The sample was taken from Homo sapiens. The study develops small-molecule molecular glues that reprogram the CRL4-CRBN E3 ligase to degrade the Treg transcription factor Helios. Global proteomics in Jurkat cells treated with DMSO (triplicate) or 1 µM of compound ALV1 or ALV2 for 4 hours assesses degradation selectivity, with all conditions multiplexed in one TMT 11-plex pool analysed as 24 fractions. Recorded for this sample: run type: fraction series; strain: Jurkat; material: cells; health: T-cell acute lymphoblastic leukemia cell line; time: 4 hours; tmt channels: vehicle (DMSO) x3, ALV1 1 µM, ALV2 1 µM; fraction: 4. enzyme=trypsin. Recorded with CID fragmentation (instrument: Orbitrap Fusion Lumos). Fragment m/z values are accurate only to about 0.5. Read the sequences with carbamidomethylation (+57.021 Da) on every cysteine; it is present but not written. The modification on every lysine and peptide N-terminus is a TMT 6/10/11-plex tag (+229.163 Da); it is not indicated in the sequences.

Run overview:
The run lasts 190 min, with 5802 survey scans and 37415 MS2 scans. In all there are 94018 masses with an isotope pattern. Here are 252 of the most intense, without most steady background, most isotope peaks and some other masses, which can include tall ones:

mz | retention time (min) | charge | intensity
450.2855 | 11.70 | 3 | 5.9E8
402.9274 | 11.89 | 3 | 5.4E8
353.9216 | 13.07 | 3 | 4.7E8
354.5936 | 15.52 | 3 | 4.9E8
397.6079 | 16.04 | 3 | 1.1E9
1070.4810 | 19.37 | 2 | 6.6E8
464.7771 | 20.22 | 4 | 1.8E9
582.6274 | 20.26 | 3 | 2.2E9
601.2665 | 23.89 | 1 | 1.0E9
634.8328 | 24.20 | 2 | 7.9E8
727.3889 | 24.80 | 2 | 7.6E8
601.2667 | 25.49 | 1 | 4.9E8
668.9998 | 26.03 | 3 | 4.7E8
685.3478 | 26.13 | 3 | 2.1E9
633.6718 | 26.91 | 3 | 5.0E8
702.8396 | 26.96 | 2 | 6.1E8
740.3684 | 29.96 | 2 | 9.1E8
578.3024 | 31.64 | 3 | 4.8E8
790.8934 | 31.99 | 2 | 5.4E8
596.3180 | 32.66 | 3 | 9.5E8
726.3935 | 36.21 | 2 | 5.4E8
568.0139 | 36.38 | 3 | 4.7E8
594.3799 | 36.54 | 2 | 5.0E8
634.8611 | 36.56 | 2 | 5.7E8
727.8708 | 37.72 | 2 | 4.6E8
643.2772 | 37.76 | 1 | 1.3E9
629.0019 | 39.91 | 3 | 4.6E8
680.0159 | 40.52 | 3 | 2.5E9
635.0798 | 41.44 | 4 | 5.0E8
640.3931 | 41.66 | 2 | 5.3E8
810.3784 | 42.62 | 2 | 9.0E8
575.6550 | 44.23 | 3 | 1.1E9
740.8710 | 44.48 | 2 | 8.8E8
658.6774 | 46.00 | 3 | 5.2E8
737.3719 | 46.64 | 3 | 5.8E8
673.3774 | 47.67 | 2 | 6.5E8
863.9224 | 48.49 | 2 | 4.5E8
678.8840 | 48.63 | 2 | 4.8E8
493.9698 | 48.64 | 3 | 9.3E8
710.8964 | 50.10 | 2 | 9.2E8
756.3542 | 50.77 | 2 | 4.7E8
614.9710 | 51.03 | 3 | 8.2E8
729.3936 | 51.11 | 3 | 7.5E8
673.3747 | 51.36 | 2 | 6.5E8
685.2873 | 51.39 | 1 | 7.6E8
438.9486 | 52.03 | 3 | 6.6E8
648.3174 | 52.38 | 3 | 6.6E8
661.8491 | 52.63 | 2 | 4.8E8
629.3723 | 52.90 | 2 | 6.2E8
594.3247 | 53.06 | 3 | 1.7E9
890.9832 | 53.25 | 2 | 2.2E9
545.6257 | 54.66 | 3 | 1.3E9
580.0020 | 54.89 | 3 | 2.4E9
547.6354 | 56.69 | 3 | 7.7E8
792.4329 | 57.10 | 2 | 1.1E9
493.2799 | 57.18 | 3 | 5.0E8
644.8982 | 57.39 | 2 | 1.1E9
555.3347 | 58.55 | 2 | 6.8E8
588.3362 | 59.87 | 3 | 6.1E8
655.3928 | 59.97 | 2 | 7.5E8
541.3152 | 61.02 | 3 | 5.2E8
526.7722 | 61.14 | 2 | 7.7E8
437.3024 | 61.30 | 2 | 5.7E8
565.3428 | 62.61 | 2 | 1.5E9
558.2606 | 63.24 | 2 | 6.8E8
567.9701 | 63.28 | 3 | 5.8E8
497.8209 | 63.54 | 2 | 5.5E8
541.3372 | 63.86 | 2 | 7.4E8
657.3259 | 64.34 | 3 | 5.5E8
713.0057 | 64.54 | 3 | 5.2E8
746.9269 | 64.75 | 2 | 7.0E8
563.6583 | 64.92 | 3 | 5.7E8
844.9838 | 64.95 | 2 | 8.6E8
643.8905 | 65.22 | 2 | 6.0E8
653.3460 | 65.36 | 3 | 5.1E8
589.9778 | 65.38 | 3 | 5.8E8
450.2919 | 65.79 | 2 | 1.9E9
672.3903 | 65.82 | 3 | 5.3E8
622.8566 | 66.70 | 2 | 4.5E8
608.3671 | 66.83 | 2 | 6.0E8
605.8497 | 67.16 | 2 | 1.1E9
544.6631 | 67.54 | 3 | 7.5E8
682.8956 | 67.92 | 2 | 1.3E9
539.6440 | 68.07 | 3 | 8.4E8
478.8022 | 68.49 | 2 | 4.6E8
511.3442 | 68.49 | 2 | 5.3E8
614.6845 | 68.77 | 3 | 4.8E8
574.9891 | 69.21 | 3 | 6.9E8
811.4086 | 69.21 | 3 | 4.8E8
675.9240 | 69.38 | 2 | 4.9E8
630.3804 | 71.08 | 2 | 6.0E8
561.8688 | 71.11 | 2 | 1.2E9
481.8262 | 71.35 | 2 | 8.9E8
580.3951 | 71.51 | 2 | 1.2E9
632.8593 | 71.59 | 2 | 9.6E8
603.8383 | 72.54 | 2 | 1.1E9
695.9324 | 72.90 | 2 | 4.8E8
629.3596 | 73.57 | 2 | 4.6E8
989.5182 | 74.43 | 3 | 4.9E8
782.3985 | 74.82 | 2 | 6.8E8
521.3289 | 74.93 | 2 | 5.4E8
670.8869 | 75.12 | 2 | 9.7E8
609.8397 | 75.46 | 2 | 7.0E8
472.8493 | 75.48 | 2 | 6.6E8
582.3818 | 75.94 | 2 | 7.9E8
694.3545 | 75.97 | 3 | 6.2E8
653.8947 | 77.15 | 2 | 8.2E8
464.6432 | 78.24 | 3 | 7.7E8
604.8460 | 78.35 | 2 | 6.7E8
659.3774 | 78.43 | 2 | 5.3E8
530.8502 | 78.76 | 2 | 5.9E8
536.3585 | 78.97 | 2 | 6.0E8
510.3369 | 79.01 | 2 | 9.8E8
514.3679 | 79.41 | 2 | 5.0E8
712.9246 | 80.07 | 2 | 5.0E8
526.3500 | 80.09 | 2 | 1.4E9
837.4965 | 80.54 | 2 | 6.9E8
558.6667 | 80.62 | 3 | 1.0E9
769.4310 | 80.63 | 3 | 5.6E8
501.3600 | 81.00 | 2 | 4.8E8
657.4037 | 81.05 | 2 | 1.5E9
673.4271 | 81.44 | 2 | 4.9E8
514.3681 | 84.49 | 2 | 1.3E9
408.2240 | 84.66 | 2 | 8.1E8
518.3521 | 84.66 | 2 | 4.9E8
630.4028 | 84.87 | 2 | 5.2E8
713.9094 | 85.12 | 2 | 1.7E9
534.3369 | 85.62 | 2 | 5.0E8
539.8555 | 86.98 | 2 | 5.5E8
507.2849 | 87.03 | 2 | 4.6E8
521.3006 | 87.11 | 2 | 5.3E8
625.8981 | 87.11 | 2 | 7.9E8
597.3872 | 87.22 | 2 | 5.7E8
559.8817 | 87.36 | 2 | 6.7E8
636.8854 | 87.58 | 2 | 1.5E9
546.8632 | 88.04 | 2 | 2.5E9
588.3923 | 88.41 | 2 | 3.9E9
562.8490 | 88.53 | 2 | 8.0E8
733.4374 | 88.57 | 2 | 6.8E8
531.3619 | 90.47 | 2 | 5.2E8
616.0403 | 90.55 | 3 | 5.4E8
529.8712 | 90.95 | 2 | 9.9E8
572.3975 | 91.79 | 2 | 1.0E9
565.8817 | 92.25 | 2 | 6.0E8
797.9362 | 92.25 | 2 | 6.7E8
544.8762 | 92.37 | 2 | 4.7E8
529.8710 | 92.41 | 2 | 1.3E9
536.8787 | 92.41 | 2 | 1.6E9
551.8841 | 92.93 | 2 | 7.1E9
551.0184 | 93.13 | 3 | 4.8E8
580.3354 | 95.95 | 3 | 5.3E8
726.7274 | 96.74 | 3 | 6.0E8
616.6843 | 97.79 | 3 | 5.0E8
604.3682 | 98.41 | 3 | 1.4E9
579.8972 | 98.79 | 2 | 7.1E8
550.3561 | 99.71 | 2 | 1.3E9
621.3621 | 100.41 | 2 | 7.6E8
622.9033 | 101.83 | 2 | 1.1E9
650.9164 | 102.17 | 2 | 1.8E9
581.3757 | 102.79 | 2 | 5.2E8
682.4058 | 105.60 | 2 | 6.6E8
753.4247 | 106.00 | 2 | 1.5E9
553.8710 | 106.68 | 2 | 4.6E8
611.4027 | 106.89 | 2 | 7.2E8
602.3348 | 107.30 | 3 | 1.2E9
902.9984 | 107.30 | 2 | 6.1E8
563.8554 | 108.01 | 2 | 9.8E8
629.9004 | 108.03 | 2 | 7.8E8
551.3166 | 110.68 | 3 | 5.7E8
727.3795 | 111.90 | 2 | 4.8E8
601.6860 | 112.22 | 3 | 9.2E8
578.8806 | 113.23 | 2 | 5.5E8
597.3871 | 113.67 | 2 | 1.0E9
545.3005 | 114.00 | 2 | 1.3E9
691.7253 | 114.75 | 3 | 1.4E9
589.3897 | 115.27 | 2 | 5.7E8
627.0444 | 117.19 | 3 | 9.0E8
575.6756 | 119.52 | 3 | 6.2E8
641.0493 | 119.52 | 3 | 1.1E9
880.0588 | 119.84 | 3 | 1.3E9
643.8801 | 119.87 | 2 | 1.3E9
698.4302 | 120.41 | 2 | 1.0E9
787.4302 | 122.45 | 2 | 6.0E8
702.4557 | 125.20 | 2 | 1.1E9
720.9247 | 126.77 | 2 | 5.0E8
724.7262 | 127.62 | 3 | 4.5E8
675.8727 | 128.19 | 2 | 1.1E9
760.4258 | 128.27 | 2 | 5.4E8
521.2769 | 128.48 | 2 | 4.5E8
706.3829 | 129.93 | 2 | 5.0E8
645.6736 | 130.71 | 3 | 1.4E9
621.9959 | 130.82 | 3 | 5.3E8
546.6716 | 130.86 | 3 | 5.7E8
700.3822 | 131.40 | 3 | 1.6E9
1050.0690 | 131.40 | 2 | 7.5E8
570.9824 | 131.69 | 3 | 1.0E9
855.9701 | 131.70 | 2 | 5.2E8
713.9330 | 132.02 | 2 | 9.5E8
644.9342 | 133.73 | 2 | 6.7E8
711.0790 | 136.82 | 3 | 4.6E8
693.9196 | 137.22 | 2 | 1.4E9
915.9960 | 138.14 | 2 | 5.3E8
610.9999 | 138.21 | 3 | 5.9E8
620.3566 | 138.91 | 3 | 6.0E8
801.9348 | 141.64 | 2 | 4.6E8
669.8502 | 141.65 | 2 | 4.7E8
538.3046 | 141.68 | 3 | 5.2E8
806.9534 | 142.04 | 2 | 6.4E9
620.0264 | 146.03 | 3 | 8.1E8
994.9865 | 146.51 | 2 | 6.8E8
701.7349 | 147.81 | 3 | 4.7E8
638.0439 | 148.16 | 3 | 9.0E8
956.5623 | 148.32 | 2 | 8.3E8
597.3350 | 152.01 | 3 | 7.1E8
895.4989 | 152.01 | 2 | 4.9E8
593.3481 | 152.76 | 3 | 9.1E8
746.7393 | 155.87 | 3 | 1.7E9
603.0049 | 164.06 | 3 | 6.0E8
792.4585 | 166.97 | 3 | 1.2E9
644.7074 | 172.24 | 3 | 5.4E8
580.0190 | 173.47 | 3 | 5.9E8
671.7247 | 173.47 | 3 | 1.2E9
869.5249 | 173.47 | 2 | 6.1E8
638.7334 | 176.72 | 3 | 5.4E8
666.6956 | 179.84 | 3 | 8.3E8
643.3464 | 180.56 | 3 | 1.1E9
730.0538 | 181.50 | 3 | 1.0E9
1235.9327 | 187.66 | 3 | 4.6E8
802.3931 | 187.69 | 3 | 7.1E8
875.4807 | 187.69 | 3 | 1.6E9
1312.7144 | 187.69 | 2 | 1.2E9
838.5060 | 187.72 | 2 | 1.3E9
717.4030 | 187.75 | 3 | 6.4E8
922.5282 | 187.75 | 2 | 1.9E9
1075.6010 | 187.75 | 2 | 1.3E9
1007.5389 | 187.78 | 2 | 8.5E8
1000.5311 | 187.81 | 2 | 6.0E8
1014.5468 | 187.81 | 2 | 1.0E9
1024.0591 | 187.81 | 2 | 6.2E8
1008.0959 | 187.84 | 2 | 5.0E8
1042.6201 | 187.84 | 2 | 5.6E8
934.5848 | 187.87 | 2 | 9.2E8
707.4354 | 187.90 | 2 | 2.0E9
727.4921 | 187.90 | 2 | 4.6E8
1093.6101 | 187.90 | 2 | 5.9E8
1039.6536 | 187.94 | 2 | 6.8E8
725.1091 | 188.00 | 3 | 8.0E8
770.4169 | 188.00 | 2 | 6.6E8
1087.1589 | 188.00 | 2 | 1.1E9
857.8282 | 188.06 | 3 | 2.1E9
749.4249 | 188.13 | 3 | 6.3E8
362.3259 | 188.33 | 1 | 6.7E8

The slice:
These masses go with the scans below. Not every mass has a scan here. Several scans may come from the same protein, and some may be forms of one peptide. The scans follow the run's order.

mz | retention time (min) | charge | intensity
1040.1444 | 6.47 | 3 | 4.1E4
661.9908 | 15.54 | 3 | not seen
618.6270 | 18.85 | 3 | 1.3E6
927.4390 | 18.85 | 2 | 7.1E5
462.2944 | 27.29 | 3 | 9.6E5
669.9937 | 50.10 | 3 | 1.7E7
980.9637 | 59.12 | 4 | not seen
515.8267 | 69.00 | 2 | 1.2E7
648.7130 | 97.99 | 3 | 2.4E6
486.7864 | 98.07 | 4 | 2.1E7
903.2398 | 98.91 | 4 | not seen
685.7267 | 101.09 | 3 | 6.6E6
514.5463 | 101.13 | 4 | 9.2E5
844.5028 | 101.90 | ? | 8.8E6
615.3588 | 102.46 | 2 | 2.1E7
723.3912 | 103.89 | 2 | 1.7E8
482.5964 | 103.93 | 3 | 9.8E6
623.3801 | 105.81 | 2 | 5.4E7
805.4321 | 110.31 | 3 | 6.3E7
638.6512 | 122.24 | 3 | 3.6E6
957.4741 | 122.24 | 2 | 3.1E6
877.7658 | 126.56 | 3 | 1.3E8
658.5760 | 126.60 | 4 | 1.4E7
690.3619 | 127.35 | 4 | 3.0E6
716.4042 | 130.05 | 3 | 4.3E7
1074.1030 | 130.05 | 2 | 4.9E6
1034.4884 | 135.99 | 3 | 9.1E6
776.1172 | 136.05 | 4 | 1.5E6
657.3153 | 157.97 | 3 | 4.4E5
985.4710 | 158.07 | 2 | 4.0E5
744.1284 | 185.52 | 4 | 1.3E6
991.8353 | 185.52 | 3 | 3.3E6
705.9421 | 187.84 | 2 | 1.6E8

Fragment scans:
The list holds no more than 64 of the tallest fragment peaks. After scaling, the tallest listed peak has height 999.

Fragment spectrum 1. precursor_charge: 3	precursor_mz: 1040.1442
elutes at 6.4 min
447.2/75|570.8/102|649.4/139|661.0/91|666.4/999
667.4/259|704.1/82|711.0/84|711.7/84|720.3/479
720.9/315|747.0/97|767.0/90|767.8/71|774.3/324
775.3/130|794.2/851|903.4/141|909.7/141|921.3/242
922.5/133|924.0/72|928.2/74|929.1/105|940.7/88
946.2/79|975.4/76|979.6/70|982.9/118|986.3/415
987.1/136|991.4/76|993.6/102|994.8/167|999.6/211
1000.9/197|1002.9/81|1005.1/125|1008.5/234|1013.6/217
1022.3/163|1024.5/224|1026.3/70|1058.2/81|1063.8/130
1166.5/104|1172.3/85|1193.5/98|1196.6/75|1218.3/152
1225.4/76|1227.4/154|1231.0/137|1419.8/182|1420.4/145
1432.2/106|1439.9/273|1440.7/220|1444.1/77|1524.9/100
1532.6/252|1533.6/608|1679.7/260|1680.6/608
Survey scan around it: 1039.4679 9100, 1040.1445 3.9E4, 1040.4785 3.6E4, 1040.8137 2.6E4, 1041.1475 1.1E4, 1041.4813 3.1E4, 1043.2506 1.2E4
Hits:
#1 TS(ph)FDQDSDVDIFPSDFPTEPPSLPR, tentative
#2 TSFDQDS(ph)DVDIFPSDFPTEPPSLPR, doubtful
From: DNA topoisomerase 2-beta (TOP2B, Q02880), if the peptide is right
Peak labels (top candidate):
| m/z | ion |
|---|---|
| 666.4 | y(6) |
| 794.2 | y(14)++ |
| 720.3 | y(13)++ |
| 986.3 | b(6)-NH3 |
| 1679.7 | b(12) |
| 667.4 | y(6) isotope |
| 1532.6 | b(11) |
| 1419.8 | b(10) |
| 1227.4 | b(19)++ |
| 649.4 | y(6)-NH3 |
| 1063.8 | b(16)++ |
| 570.8 | y(10)++ |
| 993.6 | y(9) |
| 767.0 | b(11)++ |

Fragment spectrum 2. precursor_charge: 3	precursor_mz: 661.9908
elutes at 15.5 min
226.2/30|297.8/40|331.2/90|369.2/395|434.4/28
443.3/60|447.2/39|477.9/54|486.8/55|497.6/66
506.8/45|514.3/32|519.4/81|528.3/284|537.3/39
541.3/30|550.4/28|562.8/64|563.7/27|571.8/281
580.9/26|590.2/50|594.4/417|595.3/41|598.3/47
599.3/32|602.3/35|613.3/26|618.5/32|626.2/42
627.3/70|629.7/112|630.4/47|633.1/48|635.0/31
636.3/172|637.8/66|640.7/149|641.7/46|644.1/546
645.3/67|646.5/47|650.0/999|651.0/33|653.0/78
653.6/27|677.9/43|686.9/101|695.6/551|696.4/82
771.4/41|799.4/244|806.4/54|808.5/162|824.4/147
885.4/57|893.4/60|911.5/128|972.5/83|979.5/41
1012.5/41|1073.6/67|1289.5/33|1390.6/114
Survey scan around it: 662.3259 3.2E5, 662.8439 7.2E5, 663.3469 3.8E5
Hits:
#1 TPGNGDGGSTSETPQPPR, confident
From: Mortality factor 4-like protein 1 (MORF4L1, Q9UBU8)
Peak labels:
| m/z | ion |
|---|---|
| 695.6 | b(13)++ or y(6) |
| 594.4 | y(5) |
| 369.2 | y(3) |
| 528.3 | b(10)-H2O++ |
| 571.8 | b(11)-H2O++ |
| 799.4 | b(15)-H2O++ |
| 636.3 | b(12)-H2O++ |
| 808.5 | b(15)++ |
| 824.4 | y(7) |
| 911.5 | y(8) |
| 1390.6 | b(13) |
| 686.9 | b(13)-H2O++ |
| 331.2 | b(1) |
| 972.5 | b(9) |
| 1073.6 | b(10) |
| 893.4 | y(8)-H2O |
| 885.4 | b(8) |
| 486.8 | b(9)++ |
| 806.4 | y(7)-H2O |
| 477.9 | b(9)-H2O++ |
| 506.8 | y(9)++ |
| 771.4 | b(6) |
| 595.3 | y(5) isotope |
| 1012.5 | y(9) |
| 297.8 | y(5)++ |
| 537.3 | b(10)++ |
| 1289.5 | b(12) |
| 550.4 | y(10)++ |
| 580.9 | b(11)++ |

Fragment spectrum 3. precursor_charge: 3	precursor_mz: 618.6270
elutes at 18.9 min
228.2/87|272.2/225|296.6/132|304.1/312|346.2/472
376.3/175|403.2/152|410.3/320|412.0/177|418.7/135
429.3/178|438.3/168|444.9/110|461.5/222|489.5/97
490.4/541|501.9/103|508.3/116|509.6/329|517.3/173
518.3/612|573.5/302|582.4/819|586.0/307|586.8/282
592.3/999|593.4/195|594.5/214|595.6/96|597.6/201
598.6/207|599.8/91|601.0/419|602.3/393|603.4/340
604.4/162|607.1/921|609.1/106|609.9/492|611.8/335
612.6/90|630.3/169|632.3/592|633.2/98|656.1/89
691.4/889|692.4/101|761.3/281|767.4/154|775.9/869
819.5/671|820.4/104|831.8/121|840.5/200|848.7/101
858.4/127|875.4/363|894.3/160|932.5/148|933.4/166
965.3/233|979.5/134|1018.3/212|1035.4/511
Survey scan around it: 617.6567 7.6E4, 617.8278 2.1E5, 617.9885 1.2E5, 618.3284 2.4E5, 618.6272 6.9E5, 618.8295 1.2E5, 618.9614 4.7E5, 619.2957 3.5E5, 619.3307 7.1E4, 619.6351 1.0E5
Hits:
#1 QAYVQCNEDNVER, confident
From: Cytoplasmic dynein 2 intermediate chain 1 (DYNC2I1, Q8WVS4)
Peak labels:
| m/z | ion |
|---|---|
| 592.3 | b(3) |
| 691.4 | b(4) |
| 775.9 | b(11)++ |
| 582.4 | y(9)++ |
| 819.5 | b(5) |
| 518.3 | y(8)++ |
| 632.3 | y(5) |
| 490.4 | b(6)++ |
| 1035.4 | y(8) |
| 875.4 | y(7) |
| 611.8 | b(8)++ |
| 304.1 | y(2) |
| 761.3 | y(6) |
| 1018.3 | y(8)-NH3 |
| 840.5 | b(12)++ |
| 593.4 | b(3) isotope |
| 429.3 | b(2) |
| 517.3 | y(4) |
| 438.3 | y(7)++ |
| 403.2 | y(3) |
| 979.5 | b(6) |
| 858.4 | y(7)-NH3 |
| 820.4 | b(5) isotope |
| 692.4 | b(4) isotope |
| 633.2 | y(5) isotope |

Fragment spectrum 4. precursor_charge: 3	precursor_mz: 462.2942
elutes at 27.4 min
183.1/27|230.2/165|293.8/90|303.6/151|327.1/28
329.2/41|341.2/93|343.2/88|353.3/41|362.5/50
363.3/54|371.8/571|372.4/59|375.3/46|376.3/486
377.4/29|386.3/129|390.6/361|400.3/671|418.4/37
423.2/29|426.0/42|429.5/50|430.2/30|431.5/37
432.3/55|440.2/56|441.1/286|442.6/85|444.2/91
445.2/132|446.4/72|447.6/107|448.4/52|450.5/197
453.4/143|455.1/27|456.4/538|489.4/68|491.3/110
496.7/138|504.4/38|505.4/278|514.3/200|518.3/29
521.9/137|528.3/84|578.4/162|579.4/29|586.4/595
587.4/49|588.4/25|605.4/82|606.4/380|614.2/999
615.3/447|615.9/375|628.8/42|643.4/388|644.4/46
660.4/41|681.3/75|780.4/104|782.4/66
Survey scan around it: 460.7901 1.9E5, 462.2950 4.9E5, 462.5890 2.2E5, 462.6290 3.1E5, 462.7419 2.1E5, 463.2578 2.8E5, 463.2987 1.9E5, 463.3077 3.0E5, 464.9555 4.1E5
Hits:
#1 LGQDRPIK, fairly confident
#2 QDLRVAPK, doubtful
Peak labels (top candidate):
| m/z | ion |
|---|---|
| 400.3 | b(2) or b(5)++ |
| 586.4 | y(3) |
| 371.8 | y(4)++ |
| 456.4 | prec-H2O+++ |
| 376.3 | y(1) |
| 643.4 | b(4) |
| 505.4 | b(7)++ |
| 521.9 | y(7)++ |
| 293.8 | y(3)++ |
| 343.2 | b(1) |
| 528.3 | b(3) |
| 489.4 | y(2) |
| 429.5 | y(5)++ |
| 587.4 | y(3) isotope |
| 644.4 | b(4) isotope |
| 377.4 | y(1) isotope |

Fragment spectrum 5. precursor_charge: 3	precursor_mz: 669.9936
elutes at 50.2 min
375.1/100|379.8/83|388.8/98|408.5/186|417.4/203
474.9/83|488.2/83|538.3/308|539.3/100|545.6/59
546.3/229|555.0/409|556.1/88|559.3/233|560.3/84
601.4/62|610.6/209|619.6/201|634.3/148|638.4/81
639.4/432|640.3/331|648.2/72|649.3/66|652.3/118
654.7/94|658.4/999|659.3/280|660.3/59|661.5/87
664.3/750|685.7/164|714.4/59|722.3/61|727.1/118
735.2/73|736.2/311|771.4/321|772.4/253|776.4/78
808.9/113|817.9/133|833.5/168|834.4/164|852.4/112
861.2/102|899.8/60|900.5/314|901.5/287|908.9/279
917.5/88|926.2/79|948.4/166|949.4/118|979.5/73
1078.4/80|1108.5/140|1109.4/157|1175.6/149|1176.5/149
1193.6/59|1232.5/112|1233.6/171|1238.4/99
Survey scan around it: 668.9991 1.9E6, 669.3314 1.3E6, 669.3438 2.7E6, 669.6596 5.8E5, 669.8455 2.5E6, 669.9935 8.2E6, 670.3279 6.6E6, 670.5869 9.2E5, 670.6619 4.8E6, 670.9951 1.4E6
Hits:
#1 EEAVLECDGHTYSLR, confident
From: Paladin (PALD1, Q9ULE6)
Peak labels:
| m/z | ion |
|---|---|
| 658.4 | b(4) |
| 664.3 | prec-H2O+++ |
| 639.4 | y(5) |
| 555.0 | y(9)++ |
| 771.4 | b(5) |
| 900.5 | b(6) |
| 736.2 | b(11)++ |
| 538.3 | y(4) |
| 659.3 | b(4) isotope |
| 559.3 | b(3) |
| 417.4 | y(7)++ |
| 619.6 | y(10)++ |
| 833.5 | y(7) |
| 948.4 | y(8) |
| 685.7 | b(10)++ |
| 1175.6 | b(8) |
| 1108.5 | y(9) |
| 949.4 | y(8) isotope |
| 1232.5 | b(9) |
| 861.2 | b(13)++ |
| 375.1 | y(3) |
| 539.3 | y(4) isotope |
| 388.8 | y(6)++ |
| 917.5 | b(14)++ |
| 560.3 | b(3) isotope |
| 488.2 | b(2) |
| 474.9 | y(8)++ |
| 776.4 | y(6) |

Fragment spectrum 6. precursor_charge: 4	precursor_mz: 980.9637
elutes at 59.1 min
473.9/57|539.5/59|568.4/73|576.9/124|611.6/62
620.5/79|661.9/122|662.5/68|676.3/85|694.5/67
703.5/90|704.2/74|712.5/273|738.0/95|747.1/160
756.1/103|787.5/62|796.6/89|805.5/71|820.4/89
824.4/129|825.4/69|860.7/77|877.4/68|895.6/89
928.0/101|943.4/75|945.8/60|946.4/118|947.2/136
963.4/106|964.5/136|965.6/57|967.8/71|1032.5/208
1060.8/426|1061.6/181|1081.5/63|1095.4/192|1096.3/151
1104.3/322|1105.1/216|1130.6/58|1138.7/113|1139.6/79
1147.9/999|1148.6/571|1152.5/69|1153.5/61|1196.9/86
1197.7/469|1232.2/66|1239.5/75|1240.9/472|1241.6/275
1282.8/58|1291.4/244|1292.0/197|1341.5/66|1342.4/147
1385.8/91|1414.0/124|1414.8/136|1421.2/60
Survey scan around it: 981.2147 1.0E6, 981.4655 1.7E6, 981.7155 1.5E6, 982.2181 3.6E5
Hits:
#1 ACTNGSGSMGSTTSVSSGTATAATHAAADLGSPSLQHSR, confident
From: E3 ubiquitin-protein ligase TRIP12 (TRIP12, Q14669)
Peak labels:
| m/z | ion |
|---|---|
| 1147.9 | y(24)++ |
| 1240.9 | y(26)++ |
| 1060.8 | y(22)++ |
| 1104.3 | y(23)++ |
| 1291.4 | y(27)++ |
| 1032.5 | y(21)++ |
| 1292.0 | b(26)++ |
| 1095.4 | b(9) |
| 1096.3 | b(9) isotope |
| 964.5 | b(8) |
| 824.4 | y(7) |
| 1414.0 | y(30)++ |
| 576.9 | b(10)++ |
| 946.4 | b(8)-H2O or y(19)++ |
| 1138.7 | y(24)-H2O++ |
| 895.6 | y(18)++ |
| 820.4 | b(6) |
| 1196.9 | y(25)++ or y(11) |
| 676.3 | b(4) |
| 1239.5 | b(11) |
| 825.4 | y(7) isotope |
| 1152.5 | b(10) |
| 877.4 | b(7) |
| 1341.5 | y(28)++ |
| 1081.5 | y(10) |
| 1153.5 | b(10) isotope |
| 965.6 | b(8) isotope |

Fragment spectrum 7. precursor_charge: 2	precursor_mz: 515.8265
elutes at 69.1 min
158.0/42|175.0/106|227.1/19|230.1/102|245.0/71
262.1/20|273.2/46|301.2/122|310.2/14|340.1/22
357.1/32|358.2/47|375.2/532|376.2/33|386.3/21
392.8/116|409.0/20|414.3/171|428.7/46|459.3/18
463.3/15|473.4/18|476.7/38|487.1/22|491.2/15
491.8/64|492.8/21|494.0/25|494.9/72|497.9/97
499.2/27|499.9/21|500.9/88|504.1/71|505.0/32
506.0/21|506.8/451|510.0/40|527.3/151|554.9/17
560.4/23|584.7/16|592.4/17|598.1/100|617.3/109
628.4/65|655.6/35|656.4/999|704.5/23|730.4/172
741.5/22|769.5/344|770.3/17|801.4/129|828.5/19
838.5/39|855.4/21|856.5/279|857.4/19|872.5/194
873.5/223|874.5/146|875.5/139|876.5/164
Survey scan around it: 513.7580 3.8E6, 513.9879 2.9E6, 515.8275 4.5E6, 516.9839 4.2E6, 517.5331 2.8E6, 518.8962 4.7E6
Hits:
#1 ALLELSR, confident
From: Armadillo repeat-containing protein 5 (ARMC5, Q96C12)
Peak labels:
| m/z | ion |
|---|---|
| 656.4 | b(4) |
| 375.2 | y(3) |
| 506.8 | prec-H2O++ |
| 769.5 | b(5) |
| 856.5 | b(6) |
| 730.4 | y(6) |
| 414.3 | b(2) |
| 527.3 | b(3) |
| 301.2 | b(1) |
| 617.3 | y(5) |
| 175.0 | y(1) |
| 245.0 | y(2)-NH3 |
| 628.4 | a(4) |
| 358.2 | y(3)-NH3 |
| 273.2 | a(1) |
| 158.0 | y(1)-NH3 |
| 838.5 | b(6)-H2O |
| 376.2 | y(3) isotope |
| 741.5 | a(5) |
| 386.3 | a(2) |
| 262.1 | y(2) |
| 857.4 | b(6) isotope |
| 770.3 | b(5) isotope |

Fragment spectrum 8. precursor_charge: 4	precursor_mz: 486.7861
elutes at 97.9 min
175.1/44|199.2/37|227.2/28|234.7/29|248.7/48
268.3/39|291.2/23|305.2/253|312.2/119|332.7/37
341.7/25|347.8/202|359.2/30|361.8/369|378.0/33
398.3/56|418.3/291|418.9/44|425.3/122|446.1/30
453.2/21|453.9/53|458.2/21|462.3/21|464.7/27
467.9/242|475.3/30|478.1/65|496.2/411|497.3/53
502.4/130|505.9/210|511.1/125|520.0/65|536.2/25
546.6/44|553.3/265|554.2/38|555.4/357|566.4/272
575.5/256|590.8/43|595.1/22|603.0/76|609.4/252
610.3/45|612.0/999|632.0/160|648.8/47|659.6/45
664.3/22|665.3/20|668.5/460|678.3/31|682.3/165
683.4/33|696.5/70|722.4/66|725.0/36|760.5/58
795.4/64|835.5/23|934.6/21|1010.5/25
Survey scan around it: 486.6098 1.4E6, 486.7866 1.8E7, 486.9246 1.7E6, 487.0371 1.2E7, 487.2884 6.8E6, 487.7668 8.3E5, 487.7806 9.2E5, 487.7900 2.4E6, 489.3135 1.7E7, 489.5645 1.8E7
Hits:
#1 EHLILVSQLEQLHR, confident
From: Gamma-tubulin complex component 2 (TUBGCP2, Q9BSJ2)
Peak labels:
| m/z | ion |
|---|---|
| 612.0 | y(10)++ |
| 668.5 | y(11)++ |
| 496.2 | b(2) |
| 361.8 | b(4)++ |
| 555.4 | y(9)++ |
| 418.3 | b(5)++ |
| 566.4 | b(8)-H2O++ |
| 553.3 | y(4) |
| 575.5 | b(8)++ |
| 305.2 | b(3)++ |
| 609.4 | b(3) |
| 467.9 | b(6)++ |
| 505.9 | y(8)++ |
| 682.3 | y(5) |
| 632.0 | b(9)++ |
| 502.4 | b(7)-H2O++ |
| 425.3 | y(3) |
| 312.2 | y(2) |
| 696.5 | b(10)++ |
| 722.4 | b(4) |
| 795.4 | y(6) |
| 760.5 | b(11)++ |
| 497.3 | b(2) isotope |
| 248.7 | b(2)++ |
| 610.3 | b(3) isotope |
| 175.1 | y(1) |
| 554.2 | y(4) isotope |
| 725.0 | y(12)++ |
| 683.4 | y(5) isotope |
| 359.2 | b(1) |
| 1010.5 | y(8) |
| 835.5 | b(5) |
| 934.6 | b(6) |
| 462.3 | y(7)++ |

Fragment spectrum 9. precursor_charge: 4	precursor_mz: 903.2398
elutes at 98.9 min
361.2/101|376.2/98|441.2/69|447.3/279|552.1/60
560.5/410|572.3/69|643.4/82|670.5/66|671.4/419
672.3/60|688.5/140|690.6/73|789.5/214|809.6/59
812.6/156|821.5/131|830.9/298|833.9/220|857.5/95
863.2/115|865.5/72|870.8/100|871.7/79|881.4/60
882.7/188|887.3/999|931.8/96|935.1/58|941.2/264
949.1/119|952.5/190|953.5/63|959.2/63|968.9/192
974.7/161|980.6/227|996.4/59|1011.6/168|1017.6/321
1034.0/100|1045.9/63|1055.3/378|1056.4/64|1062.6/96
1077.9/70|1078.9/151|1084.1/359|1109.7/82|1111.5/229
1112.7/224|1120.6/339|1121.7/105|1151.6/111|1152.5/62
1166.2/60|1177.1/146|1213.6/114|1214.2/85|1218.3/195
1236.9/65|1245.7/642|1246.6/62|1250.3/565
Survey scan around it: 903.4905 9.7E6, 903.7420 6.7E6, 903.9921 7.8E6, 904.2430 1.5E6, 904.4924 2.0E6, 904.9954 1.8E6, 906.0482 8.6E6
Hits:
#1 MPNVPNTQPAIM(ox)KPTEEHPAYTQIAK, confident
From: Secretory carrier-associated membrane protein 1 (SCAMP1, O15126)
Peak labels:
| m/z | ion |
|---|---|
| 1245.7 | b(18)++ |
| 1250.3 | y(18)++ |
| 671.4 | b(4) |
| 560.5 | y(3) |
| 1055.3 | b(24)+++ |
| 1084.1 | y(25)+++ |
| 1120.6 | y(8) |
| 1017.6 | b(23)+++ |
| 830.9 | b(18)+++ |
| 447.3 | y(2) |
| 1111.5 | b(8) |
| 980.6 | y(22)+++ |
| 833.9 | y(18)+++ |
| 789.5 | y(5) |
| 952.5 | y(6) |
| 1177.1 | b(17)++ |
| 688.5 | y(4) |
| 949.1 | b(13)++ |
| 863.2 | b(19)+++ |
| 1121.7 | y(8) isotope |
| 361.2 | b(1) |
| 376.2 | y(1) |
| 857.5 | y(13)++ |
| 643.4 | a(4) |
| 1109.7 | y(15)++ |
| 865.5 | b(6)-NH3 |
| 572.3 | b(3) |
| 670.5 | y(4)-H2O |
| 953.5 | y(6) isotope |
| 672.3 | b(4) isotope |
| 1166.2 | y(16)++ |

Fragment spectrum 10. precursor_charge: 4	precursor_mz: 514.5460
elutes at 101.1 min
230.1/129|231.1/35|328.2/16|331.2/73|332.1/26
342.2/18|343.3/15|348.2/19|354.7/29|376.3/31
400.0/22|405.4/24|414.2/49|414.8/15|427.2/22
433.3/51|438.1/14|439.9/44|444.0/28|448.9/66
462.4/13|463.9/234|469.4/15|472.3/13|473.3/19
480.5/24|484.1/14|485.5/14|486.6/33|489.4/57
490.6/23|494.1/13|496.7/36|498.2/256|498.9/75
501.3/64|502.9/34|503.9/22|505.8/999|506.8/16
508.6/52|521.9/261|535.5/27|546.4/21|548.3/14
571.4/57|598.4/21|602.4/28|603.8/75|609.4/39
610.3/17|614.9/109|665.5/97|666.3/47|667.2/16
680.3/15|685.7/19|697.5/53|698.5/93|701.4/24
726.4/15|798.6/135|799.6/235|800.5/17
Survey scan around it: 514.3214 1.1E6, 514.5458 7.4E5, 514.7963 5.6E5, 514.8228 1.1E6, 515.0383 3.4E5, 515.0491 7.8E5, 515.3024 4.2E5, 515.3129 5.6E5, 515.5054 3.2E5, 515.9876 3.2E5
Hits:
#1 IPASQTSVPFDHLGK, confident
From: Casein kinase I isoform epsilon (CSNK1E, P49674)
Peak labels:
| m/z | ion |
|---|---|
| 521.9 | y(7)++ |
| 498.2 | b(8)-H2O++ |
| 799.6 | y(13)-H2O++ or a(6) |
| 798.6 | y(5) |
| 614.9 | y(9)++ |
| 665.5 | y(10)++ or y(4)-H2O |
| 698.5 | a(5) |
| 571.4 | y(8)++ |
| 433.3 | y(2) |
| 376.3 | y(1) |
| 598.4 | b(4) |
| 546.4 | y(3) |

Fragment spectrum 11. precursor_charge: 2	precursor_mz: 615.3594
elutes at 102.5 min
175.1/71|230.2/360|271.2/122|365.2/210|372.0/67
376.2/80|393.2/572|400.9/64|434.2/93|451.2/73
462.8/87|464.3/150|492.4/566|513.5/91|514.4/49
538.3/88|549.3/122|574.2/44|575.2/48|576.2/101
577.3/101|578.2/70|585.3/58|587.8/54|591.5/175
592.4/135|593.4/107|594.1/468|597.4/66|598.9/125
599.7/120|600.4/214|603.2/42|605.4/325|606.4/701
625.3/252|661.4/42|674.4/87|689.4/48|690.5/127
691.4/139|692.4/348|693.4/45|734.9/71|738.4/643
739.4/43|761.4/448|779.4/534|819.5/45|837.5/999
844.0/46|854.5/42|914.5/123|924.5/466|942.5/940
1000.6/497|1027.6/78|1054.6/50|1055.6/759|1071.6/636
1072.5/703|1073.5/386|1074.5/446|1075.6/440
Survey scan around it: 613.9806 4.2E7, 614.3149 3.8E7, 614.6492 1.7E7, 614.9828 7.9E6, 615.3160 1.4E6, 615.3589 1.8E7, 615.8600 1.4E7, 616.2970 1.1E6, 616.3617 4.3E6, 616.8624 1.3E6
Hits:
#1 YVLSSYLR, confident
From: DNA replication complex GINS protein SLD5 (GINS4, Q9BRT9)
Peak labels:
| m/z | ion |
|---|---|
| 837.5 | y(7) |
| 942.5 | b(6) |
| 1055.6 | b(7) |
| 606.4 | prec-H2O++ |
| 738.4 | y(6) |
| 393.2 | b(1) |
| 492.4 | b(2) |
| 779.4 | b(5) |
| 924.5 | b(6)-H2O |
| 761.4 | b(5)-H2O |
| 692.4 | b(4) |
| 605.4 | b(3) |
| 625.3 | y(5) |
| 365.2 | a(1) |
| 464.3 | a(2) |
| 914.5 | a(6) |
| 271.2 | y(2)-NH3 |
| 577.3 | a(3) |
| 434.2 | y(3)-NH3 |
| 538.3 | y(4) |
| 674.4 | b(4)-H2O |
| 1027.6 | a(7) |
| 451.2 | y(3) |
| 175.1 | y(1) |
| 819.5 | y(7)-H2O |
| 693.4 | b(4) isotope |
| 739.4 | y(6) isotope |

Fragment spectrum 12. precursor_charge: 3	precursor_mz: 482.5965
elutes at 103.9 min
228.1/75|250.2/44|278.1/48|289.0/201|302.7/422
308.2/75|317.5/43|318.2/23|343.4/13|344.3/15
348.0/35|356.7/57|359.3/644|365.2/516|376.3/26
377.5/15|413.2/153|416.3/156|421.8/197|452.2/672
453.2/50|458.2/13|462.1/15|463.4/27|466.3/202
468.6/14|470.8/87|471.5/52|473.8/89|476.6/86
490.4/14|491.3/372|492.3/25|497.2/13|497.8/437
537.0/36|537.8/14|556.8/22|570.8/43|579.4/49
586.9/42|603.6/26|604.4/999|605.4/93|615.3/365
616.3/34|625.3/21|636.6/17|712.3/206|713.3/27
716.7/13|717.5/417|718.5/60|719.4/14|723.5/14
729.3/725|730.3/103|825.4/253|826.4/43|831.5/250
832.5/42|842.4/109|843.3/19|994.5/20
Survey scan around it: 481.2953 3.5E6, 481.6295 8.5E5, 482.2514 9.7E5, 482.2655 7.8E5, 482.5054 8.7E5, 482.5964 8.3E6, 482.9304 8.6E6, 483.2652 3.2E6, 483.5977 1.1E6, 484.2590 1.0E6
Hits:
#1 NFLINYYNR, confident
From: Sorting nexin-5 (SNX5, Q9Y5X3)
Peak labels:
| m/z | ion |
|---|---|
| 604.4 | b(3) |
| 729.3 | y(5) |
| 452.2 | y(3) |
| 359.3 | b(4)++ |
| 365.2 | y(5)++ |
| 497.8 | b(6)++ |
| 302.7 | b(3)++ |
| 717.5 | b(4) |
| 491.3 | b(2) |
| 615.3 | y(4) |
| 825.4 | y(6)-NH3 |
| 831.5 | b(5) |
| 712.3 | y(5)-NH3 |
| 289.0 | y(2) |
| 421.8 | y(6)++ |
| 416.3 | b(5)++ |
| 413.2 | y(6)-NH3++ or y(6)-H2O++ |
| 842.4 | y(6) |
| 730.3 | y(5) isotope |
| 605.4 | b(3) isotope |
| 476.6 | prec-H2O+++ |
| 308.2 | y(4)++ |
| 718.5 | b(4) isotope |
| 453.2 | y(3) isotope |
| 579.4 | b(7)++ |
| 826.4 | y(6)-NH3 isotope |
| 832.5 | b(5) isotope |
| 616.3 | y(4) isotope |
| 713.3 | y(5)-NH3 isotope |
| 492.3 | b(2) isotope |
| 994.5 | b(6) |
| 843.3 | y(6) isotope |
| 344.3 | b(1) |

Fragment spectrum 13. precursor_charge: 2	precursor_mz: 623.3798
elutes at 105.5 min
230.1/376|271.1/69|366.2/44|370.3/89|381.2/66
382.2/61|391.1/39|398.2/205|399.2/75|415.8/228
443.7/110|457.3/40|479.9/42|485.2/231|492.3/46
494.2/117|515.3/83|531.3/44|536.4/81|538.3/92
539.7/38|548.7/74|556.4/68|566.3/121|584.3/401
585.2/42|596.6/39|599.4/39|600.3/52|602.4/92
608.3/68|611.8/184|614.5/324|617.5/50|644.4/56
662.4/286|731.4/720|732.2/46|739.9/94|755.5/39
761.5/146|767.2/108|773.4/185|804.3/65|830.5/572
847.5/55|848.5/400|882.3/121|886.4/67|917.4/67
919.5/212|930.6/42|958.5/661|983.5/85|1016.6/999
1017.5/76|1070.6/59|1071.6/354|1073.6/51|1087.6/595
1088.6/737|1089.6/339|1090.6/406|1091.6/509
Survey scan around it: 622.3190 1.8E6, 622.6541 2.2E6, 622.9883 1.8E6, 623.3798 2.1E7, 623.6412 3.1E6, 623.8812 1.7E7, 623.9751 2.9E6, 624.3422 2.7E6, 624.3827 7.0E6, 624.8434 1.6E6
Hits:
#1 PASVFVQLR, confident
From: Nuclear factor NF-kappa-B p105 subunit (NFKB1, P19838)
Peak labels:
| m/z | ion |
|---|---|
| 731.4 | b(5) |
| 958.5 | b(7) |
| 830.5 | b(6) |
| 584.3 | b(4) |
| 848.5 | y(7) |
| 1071.6 | b(8) |
| 614.5 | prec-H2O++ |
| 662.4 | y(5) |
| 485.2 | b(3) |
| 415.8 | y(7)-H2O++ |
| 919.5 | y(8) |
| 398.2 | b(2) |
| 761.5 | y(6) |
| 566.3 | b(4)-H2O |
| 370.3 | a(2) |
| 515.3 | y(4) |
| 271.1 | y(2)-NH3 |
| 556.4 | a(4) |
| 644.4 | y(5)-H2O |
| 732.2 | b(5) isotope |
| 585.2 | b(4) isotope |
| 930.6 | a(7) |
| 457.3 | a(3) |

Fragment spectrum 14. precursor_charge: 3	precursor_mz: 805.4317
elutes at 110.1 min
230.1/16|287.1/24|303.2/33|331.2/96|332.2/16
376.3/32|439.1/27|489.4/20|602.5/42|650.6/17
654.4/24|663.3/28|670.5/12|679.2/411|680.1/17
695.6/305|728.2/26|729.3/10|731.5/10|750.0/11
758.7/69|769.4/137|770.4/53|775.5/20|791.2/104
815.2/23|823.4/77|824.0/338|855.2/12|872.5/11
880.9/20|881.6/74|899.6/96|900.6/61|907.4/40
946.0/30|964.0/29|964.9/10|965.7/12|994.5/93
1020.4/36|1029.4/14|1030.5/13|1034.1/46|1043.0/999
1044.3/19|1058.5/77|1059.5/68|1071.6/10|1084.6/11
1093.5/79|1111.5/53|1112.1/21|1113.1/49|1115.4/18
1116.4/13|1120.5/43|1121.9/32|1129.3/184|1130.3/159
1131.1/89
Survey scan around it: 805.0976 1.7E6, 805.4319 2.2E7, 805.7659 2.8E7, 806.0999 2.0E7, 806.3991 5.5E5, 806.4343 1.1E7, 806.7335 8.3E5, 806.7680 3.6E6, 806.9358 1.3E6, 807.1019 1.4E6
Hits:
#1 TPPEDCEGPFRPAEILK, confident
From: Nuclear pore complex protein Nup153 (NUP153, P49790)
Peak labels:
| m/z | ion |
|---|---|
| 1043.0 | y(16)++ |
| 679.2 | y(10)++ |
| 695.6 | y(16)+++ |
| 769.4 | b(5) |
| 331.2 | b(1) |
| 899.6 | y(6) |
| 994.5 | y(15)++ |
| 1058.5 | b(7) |
| 823.4 | y(12)++ |
| 881.6 | y(6)-H2O |
| 900.6 | y(6) isotope |
| 770.4 | b(5) isotope |
| 602.5 | y(3) |
| 303.2 | a(1) |
| 376.3 | y(1) |
| 654.4 | b(4) |
| 489.4 | y(2) |
| 880.9 | y(13)++ |
| 1115.4 | b(8) |
| 1116.4 | b(8) isotope |

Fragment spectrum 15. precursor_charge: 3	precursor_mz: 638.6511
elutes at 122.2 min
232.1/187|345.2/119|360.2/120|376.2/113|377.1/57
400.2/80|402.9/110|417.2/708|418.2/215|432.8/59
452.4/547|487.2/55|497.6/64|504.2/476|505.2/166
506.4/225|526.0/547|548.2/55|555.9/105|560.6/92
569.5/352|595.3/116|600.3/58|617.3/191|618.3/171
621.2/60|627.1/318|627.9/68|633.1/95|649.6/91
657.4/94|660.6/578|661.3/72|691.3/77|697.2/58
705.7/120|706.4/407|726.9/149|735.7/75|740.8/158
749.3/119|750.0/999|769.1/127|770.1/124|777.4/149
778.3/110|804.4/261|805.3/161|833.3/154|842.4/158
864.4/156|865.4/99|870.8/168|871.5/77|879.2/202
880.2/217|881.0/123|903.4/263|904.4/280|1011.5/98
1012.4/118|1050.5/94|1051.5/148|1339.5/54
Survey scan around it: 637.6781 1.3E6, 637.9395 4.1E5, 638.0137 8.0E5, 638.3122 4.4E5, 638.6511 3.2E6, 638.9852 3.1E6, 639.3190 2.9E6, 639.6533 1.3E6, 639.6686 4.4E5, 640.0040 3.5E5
Hits:
#1 DPGTGFVFSCLSGQGR, confident
From: Paladin (PALD1, Q9ULE6)
Peak labels:
| m/z | ion |
|---|---|
| 417.2 | y(4) |
| 452.4 | b(7)++ |
| 526.0 | b(8)++ |
| 504.2 | y(5) |
| 569.5 | b(9)++ |
| 903.4 | b(7) |
| 804.4 | b(6) |
| 506.4 | y(9)++ |
| 418.2 | y(4) isotope |
| 617.3 | y(6) |
| 232.1 | y(2) |
| 870.8 | b(15)++ |
| 505.2 | y(5) isotope |
| 805.3 | b(6) isotope |
| 864.4 | y(8) |
| 777.4 | y(7) |
| 360.2 | y(3) |
| 705.7 | b(11)++ |
| 749.3 | b(12)++ |
| 345.2 | b(1) |
| 555.9 | y(10)++ |
| 865.4 | y(8) isotope |
| 1011.5 | y(9) |
| 657.4 | b(5) |
| 1050.5 | b(8) |
| 400.2 | y(4)-NH3 |
| 432.8 | y(8)++ |
| 487.2 | y(5)-NH3 |

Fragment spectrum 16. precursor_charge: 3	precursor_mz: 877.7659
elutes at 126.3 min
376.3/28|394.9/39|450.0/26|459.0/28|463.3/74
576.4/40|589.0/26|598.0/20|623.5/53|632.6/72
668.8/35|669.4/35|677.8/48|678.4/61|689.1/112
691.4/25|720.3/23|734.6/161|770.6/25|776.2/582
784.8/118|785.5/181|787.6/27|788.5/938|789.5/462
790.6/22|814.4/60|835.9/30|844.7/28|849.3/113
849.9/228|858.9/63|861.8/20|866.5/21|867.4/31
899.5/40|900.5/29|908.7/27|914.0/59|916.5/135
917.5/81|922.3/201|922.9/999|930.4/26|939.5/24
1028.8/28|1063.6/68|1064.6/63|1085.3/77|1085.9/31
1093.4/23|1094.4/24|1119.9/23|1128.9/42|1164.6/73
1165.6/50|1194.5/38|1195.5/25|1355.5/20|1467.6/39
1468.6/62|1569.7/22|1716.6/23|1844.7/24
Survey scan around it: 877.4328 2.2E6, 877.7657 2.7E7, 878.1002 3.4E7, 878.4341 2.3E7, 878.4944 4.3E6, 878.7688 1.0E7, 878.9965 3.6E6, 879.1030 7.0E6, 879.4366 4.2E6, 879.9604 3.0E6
Hits:
#1 HFDGEDYTCITFQPDLSK, confident
From: DNA topoisomerase 2-beta (TOP2B, Q02880)
Peak labels:
| m/z | ion |
|---|---|
| 788.5 | y(5) |
| 776.2 | b(11)-H2O++ |
| 789.5 | y(5) isotope |
| 922.3 | b(13)++ |
| 734.6 | b(10)++ |
| 916.5 | y(6) |
| 784.8 | b(11)++ |
| 849.3 | b(12)-H2O++ |
| 917.5 | y(6) isotope |
| 463.3 | y(2) |
| 1164.6 | y(8) |
| 1063.6 | y(7) |
| 1165.6 | y(8) isotope |
| 677.8 | b(9)++ |
| 899.5 | y(6)-NH3 |
| 576.4 | y(3) |
| 394.9 | y(5)++ |
| 1467.6 | b(10) |
| 1194.5 | b(8) |
| 668.8 | b(9)-H2O++ |
| 900.5 | y(6)-NH3 isotope |
| 376.3 | y(1) |
| 459.0 | y(6)++ |
| 930.4 | b(6) |
| 691.4 | y(4) |
| 1195.5 | b(8) isotope |
| 1093.4 | b(7) |

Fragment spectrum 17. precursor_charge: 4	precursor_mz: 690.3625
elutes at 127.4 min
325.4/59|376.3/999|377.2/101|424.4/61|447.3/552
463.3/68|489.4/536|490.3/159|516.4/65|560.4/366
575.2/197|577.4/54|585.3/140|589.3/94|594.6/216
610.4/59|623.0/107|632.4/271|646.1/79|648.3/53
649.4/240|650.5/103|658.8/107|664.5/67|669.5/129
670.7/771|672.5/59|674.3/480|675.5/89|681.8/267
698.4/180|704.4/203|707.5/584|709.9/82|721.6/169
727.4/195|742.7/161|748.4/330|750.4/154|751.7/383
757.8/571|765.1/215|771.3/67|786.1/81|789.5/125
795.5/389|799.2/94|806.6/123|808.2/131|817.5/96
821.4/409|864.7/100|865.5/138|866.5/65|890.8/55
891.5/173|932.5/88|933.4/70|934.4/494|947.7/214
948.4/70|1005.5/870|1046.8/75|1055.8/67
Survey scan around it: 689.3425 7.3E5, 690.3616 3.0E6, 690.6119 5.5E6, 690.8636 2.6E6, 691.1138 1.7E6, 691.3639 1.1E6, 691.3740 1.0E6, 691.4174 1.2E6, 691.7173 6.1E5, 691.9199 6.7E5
Hits:
#1 SASNIDDVLGHHTGFLDTCLK, confident
From: Gamma-tubulin complex component 2 (TUBGCP2, Q9BSJ2)
Peak labels:
| m/z | ion |
|---|---|
| 376.3 | y(1) |
| 1005.5 | b(17)++ |
| 757.8 | b(19)+++ |
| 447.3 | a(3) |
| 489.4 | y(2) |
| 795.5 | b(20)+++ |
| 632.4 | y(3)-NH3 or b(16)+++ |
| 649.4 | y(3) |
| 594.6 | b(15)+++ |
| 947.7 | b(16)++ |
| 704.4 | b(18)+++ |
| 490.3 | y(2) isotope |
| 750.4 | y(4) |
| 865.5 | y(5) |
| 808.2 | y(12)++ |
| 650.5 | y(3) isotope |
| 377.2 | y(1) isotope |
| 864.7 | y(13)++ |
| 817.5 | b(14)++ or b(6) |
| 589.3 | b(4) |
| 932.5 | b(7) |
| 1055.8 | b(18)++ |
| 866.5 | y(5) isotope |
| 325.4 | y(3)++ |
| 648.3 | y(15)+++ |

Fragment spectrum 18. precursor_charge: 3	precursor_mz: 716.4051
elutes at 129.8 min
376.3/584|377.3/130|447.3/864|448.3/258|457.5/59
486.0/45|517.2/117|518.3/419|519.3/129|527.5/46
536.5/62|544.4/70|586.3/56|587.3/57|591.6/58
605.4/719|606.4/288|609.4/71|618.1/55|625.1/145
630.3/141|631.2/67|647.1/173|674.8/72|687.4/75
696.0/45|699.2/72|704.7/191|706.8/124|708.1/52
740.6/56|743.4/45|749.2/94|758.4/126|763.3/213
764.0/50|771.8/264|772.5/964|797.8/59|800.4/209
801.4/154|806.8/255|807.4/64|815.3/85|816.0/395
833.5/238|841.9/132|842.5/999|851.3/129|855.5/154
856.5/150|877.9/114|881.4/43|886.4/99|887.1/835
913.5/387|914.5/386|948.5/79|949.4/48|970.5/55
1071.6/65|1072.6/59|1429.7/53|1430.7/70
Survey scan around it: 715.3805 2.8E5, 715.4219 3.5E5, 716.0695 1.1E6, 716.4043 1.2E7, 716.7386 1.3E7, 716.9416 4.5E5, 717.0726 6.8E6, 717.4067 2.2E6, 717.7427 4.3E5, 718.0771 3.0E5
Hits:
#1 GGELTLLGTQDDISAAK, confident
From: E3 ubiquitin-protein ligase DTX3L (DTX3L, Q8TDB6)
Peak labels:
| m/z | ion |
|---|---|
| 447.3 | y(2) |
| 605.4 | y(4) |
| 376.3 | y(1) |
| 518.3 | y(3) |
| 913.5 | b(7) |
| 606.4 | y(4) isotope |
| 771.8 | b(13)++ |
| 448.3 | y(2) isotope |
| 833.5 | y(6) |
| 800.4 | b(6) |
| 841.9 | b(15)-H2O++ |
| 377.3 | y(1) isotope |
| 519.3 | y(3) isotope |
| 851.3 | b(15)++ |
| 886.4 | b(16)++ |
| 815.3 | b(14)++ |
| 948.5 | y(7) |
| 687.4 | b(5) |
| 674.8 | y(11)++ |
| 1071.6 | b(9) |
| 587.3 | y(4)-H2O |
| 586.3 | b(4) |
| 970.5 | b(8) |
| 1429.7 | b(12) |
| 949.4 | y(7) isotope |
| 527.5 | b(9)-H2O++ |

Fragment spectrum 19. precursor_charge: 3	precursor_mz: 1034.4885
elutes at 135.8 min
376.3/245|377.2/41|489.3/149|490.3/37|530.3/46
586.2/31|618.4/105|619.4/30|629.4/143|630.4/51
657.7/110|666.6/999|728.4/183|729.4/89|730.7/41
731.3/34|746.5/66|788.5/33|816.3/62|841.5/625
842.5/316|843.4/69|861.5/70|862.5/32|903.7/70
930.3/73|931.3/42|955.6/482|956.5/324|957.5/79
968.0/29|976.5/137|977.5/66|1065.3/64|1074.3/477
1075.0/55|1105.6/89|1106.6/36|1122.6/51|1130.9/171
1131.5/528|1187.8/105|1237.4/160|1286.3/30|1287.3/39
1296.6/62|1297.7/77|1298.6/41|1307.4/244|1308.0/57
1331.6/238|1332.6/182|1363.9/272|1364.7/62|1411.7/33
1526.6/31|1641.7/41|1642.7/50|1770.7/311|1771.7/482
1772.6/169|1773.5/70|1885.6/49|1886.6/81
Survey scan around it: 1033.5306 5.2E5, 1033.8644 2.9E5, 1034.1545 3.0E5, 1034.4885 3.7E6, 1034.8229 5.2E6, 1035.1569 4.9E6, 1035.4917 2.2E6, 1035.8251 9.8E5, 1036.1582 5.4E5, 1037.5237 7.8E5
Hits:
#1 GGWVVINPDEDDDEPEEDDQEIK, confident
From: Nuclear exosome regulator NRDE2 (NRDE2, Q9H7Z3)
Peak labels:
| m/z | ion |
|---|---|
| 666.6 | y(9)++ |
| 841.5 | b(6) |
| 955.6 | b(7) |
| 1074.3 | y(16)++ |
| 956.5 | b(7) isotope |
| 842.5 | b(6) isotope |
| 1770.7 | b(14) |
| 1363.9 | b(22)++ |
| 376.3 | y(1) |
| 1307.4 | b(21)++ |
| 1331.6 | y(9) |
| 728.4 | b(5) |
| 1332.6 | y(9) isotope |
| 1130.9 | y(17)++ |
| 1237.4 | y(19)++ |
| 489.3 | y(2) |
| 629.4 | b(4) |
| 976.5 | y(6) |
| 618.4 | y(3) |
| 1187.8 | y(18)++ |
| 1105.6 | y(7) |
| 861.5 | y(5) |
| 903.7 | y(13)++ |
| 977.5 | y(6) isotope |
| 746.5 | y(4) |
| 1296.6 | b(10) |
| 630.4 | b(4) isotope |
| 1642.7 | b(13) isotope |
| 530.3 | b(3) |
| 1641.7 | b(13) |
| 377.2 | y(1) isotope |
| 490.3 | y(2) isotope |
| 1106.6 | y(7) isotope |
| 1411.7 | b(11) |
| 788.5 | y(11)++ |
| 862.5 | y(5) isotope |
| 1526.6 | b(12) |
| 619.4 | y(3) isotope |
| 968.0 | y(14)++ |

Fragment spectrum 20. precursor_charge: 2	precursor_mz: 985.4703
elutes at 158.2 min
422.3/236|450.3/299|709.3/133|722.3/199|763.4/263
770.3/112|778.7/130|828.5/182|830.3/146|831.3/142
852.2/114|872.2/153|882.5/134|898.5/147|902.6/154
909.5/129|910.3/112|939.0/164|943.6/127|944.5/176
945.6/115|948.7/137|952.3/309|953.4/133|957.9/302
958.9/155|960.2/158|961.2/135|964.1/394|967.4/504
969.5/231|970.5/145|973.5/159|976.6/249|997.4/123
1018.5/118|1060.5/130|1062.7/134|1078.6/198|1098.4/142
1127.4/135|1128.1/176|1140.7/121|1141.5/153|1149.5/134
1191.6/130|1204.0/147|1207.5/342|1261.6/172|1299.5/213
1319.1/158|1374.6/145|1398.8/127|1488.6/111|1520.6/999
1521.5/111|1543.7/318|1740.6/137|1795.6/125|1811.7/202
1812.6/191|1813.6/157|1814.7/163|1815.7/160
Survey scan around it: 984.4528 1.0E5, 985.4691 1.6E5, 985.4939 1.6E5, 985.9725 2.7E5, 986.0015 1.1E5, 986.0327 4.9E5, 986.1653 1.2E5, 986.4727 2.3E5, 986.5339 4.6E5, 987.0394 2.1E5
Hits:
#1 GYPSEFSTYLNFCR, confident
From: Casein kinase I isoform epsilon (CSNK1E, P49674)
Peak labels:
| m/z | ion |
|---|---|
| 1520.6 | y(12) |
| 1207.5 | y(9) |
| 450.3 | b(2) |
| 763.4 | b(5) |
| 976.6 | prec-H2O++ |
| 422.3 | a(2) |
| 969.5 | a(7) |
| 1261.6 | b(9) |
| 973.5 | y(7) |
| 1374.6 | b(10) |
| 882.5 | a(6) |
| 709.3 | y(5) |
| 1060.5 | y(8) |
| 997.4 | b(7) |
| 1521.5 | y(12) isotope |
| 1488.6 | b(11) |

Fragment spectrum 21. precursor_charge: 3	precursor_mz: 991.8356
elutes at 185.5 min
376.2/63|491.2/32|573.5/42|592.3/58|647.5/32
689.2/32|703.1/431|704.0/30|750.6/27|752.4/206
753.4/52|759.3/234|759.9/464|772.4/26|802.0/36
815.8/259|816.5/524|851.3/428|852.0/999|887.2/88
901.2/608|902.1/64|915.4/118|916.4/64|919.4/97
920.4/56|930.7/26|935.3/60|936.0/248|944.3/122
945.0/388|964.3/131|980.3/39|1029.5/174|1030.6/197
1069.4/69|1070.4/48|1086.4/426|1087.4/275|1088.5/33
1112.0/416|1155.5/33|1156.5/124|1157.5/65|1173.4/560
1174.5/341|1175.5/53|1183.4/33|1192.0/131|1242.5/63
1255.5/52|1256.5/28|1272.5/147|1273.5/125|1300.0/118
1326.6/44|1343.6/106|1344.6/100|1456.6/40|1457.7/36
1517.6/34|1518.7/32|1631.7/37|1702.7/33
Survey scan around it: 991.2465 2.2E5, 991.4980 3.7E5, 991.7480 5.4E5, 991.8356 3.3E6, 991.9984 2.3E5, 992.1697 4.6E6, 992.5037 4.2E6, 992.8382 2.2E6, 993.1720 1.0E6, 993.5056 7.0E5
Hits:
#1 LHEYFPEMQILAVSGNYCTDK, confident
From: 3-hydroxy-3-methylglutaryl-coenzyme A reductase (HMGCR, P04035)
Peak labels:
| m/z | ion |
|---|---|
| 901.2 | b(13)++ |
| 1173.4 | y(8) |
| 703.1 | b(9)++ |
| 851.3 | b(12)++ |
| 1086.4 | y(7) |
| 1112.0 | b(17)++ |
| 945.0 | b(14)++ |
| 1174.5 | y(8) isotope |
| 1087.4 | y(7) isotope |
| 815.8 | b(11)++ |
| 759.3 | b(10)++ |
| 752.4 | y(4) |
| 1029.5 | y(6) |
| 1272.5 | y(9) |
| 1192.0 | b(18)++ |
| 964.3 | b(15)-H2O++ or b(15)-NH3++ |
| 1273.5 | y(9) isotope |
| 1156.5 | y(8)-NH3 |
| 1300.0 | b(20)++ |
| 915.4 | y(5) |
| 1343.6 | y(10) |
| 1344.6 | y(10) isotope |
| 919.4 | b(5) |
| 1069.4 | y(7)-NH3 |
| 1157.5 | y(8)-NH3 isotope |
| 916.4 | y(5) isotope |
| 376.2 | y(1) |
| 592.3 | y(3) |
| 920.4 | b(5) isotope |
| 753.4 | y(4) isotope |
| 1255.5 | y(9)-NH3 |
| 1070.4 | y(7)-NH3 isotope |
| 1326.6 | y(10)-NH3 |
| 1456.6 | y(11) |
| 1457.7 | y(11) isotope |
| 1517.6 | b(10) |
| 1155.5 | y(8)-H2O |
| 1518.7 | b(10) isotope |
| 491.2 | y(2) |
| 1256.5 | y(9)-NH3 isotope |
| 772.4 | b(4) |

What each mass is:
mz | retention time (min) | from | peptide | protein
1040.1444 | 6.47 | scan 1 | TS(ph)FDQDSDVDIFPSDFPTEPPSLPR (only a guess) | TOP2B, if the peptide is right
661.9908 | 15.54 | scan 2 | TPGNGDGGSTSETPQPPR | MORF4L1
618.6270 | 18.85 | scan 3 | QAYVQCNEDNVER | DYNC2I1
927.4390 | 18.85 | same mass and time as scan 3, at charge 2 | QAYVQCNEDNVER | DYNC2I1
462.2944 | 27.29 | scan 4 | LGQDRPIK | -
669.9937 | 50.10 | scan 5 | EEAVLECDGHTYSLR | PALD1
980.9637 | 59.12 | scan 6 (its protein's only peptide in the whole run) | ACTNGSGSMGSTTSVSSGTATAATHAAADLGSPSLQHSR | TRIP12 (rests on one peptide)
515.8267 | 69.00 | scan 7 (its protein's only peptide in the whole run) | ALLELSR | ARMC5 (rests on one peptide)
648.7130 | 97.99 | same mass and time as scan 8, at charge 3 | EHLILVSQLEQLHR | TUBGCP2
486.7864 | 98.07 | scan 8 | EHLILVSQLEQLHR | TUBGCP2
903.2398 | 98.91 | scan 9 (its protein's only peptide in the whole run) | MPNVPNTQPAIM(ox)KPTEEHPAYTQIAK | SCAMP1 (rests on one peptide)
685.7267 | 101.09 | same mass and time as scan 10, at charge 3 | IPASQTSVPFDHLGK | CSNK1E
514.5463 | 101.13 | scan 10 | IPASQTSVPFDHLGK | CSNK1E
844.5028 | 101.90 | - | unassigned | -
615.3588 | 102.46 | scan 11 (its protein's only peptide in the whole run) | YVLSSYLR | GINS4 (rests on one peptide)
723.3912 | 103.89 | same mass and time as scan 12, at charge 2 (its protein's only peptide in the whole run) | NFLINYYNR | SNX5 (rests on one peptide)
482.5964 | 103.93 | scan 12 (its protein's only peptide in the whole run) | NFLINYYNR | SNX5 (rests on one peptide)
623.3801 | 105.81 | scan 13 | PASVFVQLR | NFKB1
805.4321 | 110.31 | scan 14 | TPPEDCEGPFRPAEILK | NUP153
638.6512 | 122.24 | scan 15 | DPGTGFVFSCLSGQGR | PALD1
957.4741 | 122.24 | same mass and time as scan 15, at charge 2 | DPGTGFVFSCLSGQGR | PALD1
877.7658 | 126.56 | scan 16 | HFDGEDYTCITFQPDLSK | TOP2B
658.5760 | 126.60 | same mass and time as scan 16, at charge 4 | HFDGEDYTCITFQPDLSK | TOP2B
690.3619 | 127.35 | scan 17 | SASNIDDVLGHHTGFLDTCLK | TUBGCP2
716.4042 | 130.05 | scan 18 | GGELTLLGTQDDISAAK | DTX3L
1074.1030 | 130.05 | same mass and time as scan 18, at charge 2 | GGELTLLGTQDDISAAK | DTX3L
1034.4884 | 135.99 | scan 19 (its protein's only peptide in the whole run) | GGWVVINPDEDDDEPEEDDQEIK | NRDE2 (rests on one peptide)
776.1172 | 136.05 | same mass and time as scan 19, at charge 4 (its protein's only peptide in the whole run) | GGWVVINPDEDDDEPEEDDQEIK | NRDE2 (rests on one peptide)
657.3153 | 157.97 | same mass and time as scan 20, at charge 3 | GYPSEFSTYLNFCR | CSNK1E
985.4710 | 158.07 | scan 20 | GYPSEFSTYLNFCR | CSNK1E
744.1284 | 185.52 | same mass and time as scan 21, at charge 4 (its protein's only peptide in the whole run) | LHEYFPEMQILAVSGNYCTDK | HMGCR (rests on one peptide)
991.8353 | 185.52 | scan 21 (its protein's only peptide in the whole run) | LHEYFPEMQILAVSGNYCTDK | HMGCR (rests on one peptide)
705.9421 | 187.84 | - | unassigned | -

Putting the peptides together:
- Scans 5 and 15: 2 peptides of Paladin (PALD1, Q9ULE6). These scans cover residues 549-563 and 652-667 of its 856 residues.
- Scans 8 and 17: 2 peptides of Gamma-tubulin complex component 2 (TUBGCP2, Q9BSJ2). These scans cover residues 302-315 and 715-735 of its 902 residues.
- Scans 10 and 20: 2 peptides of Casein kinase I isoform epsilon (CSNK1E, P49674). These scans cover residues 243-256 and 402-416 of its 416 residues.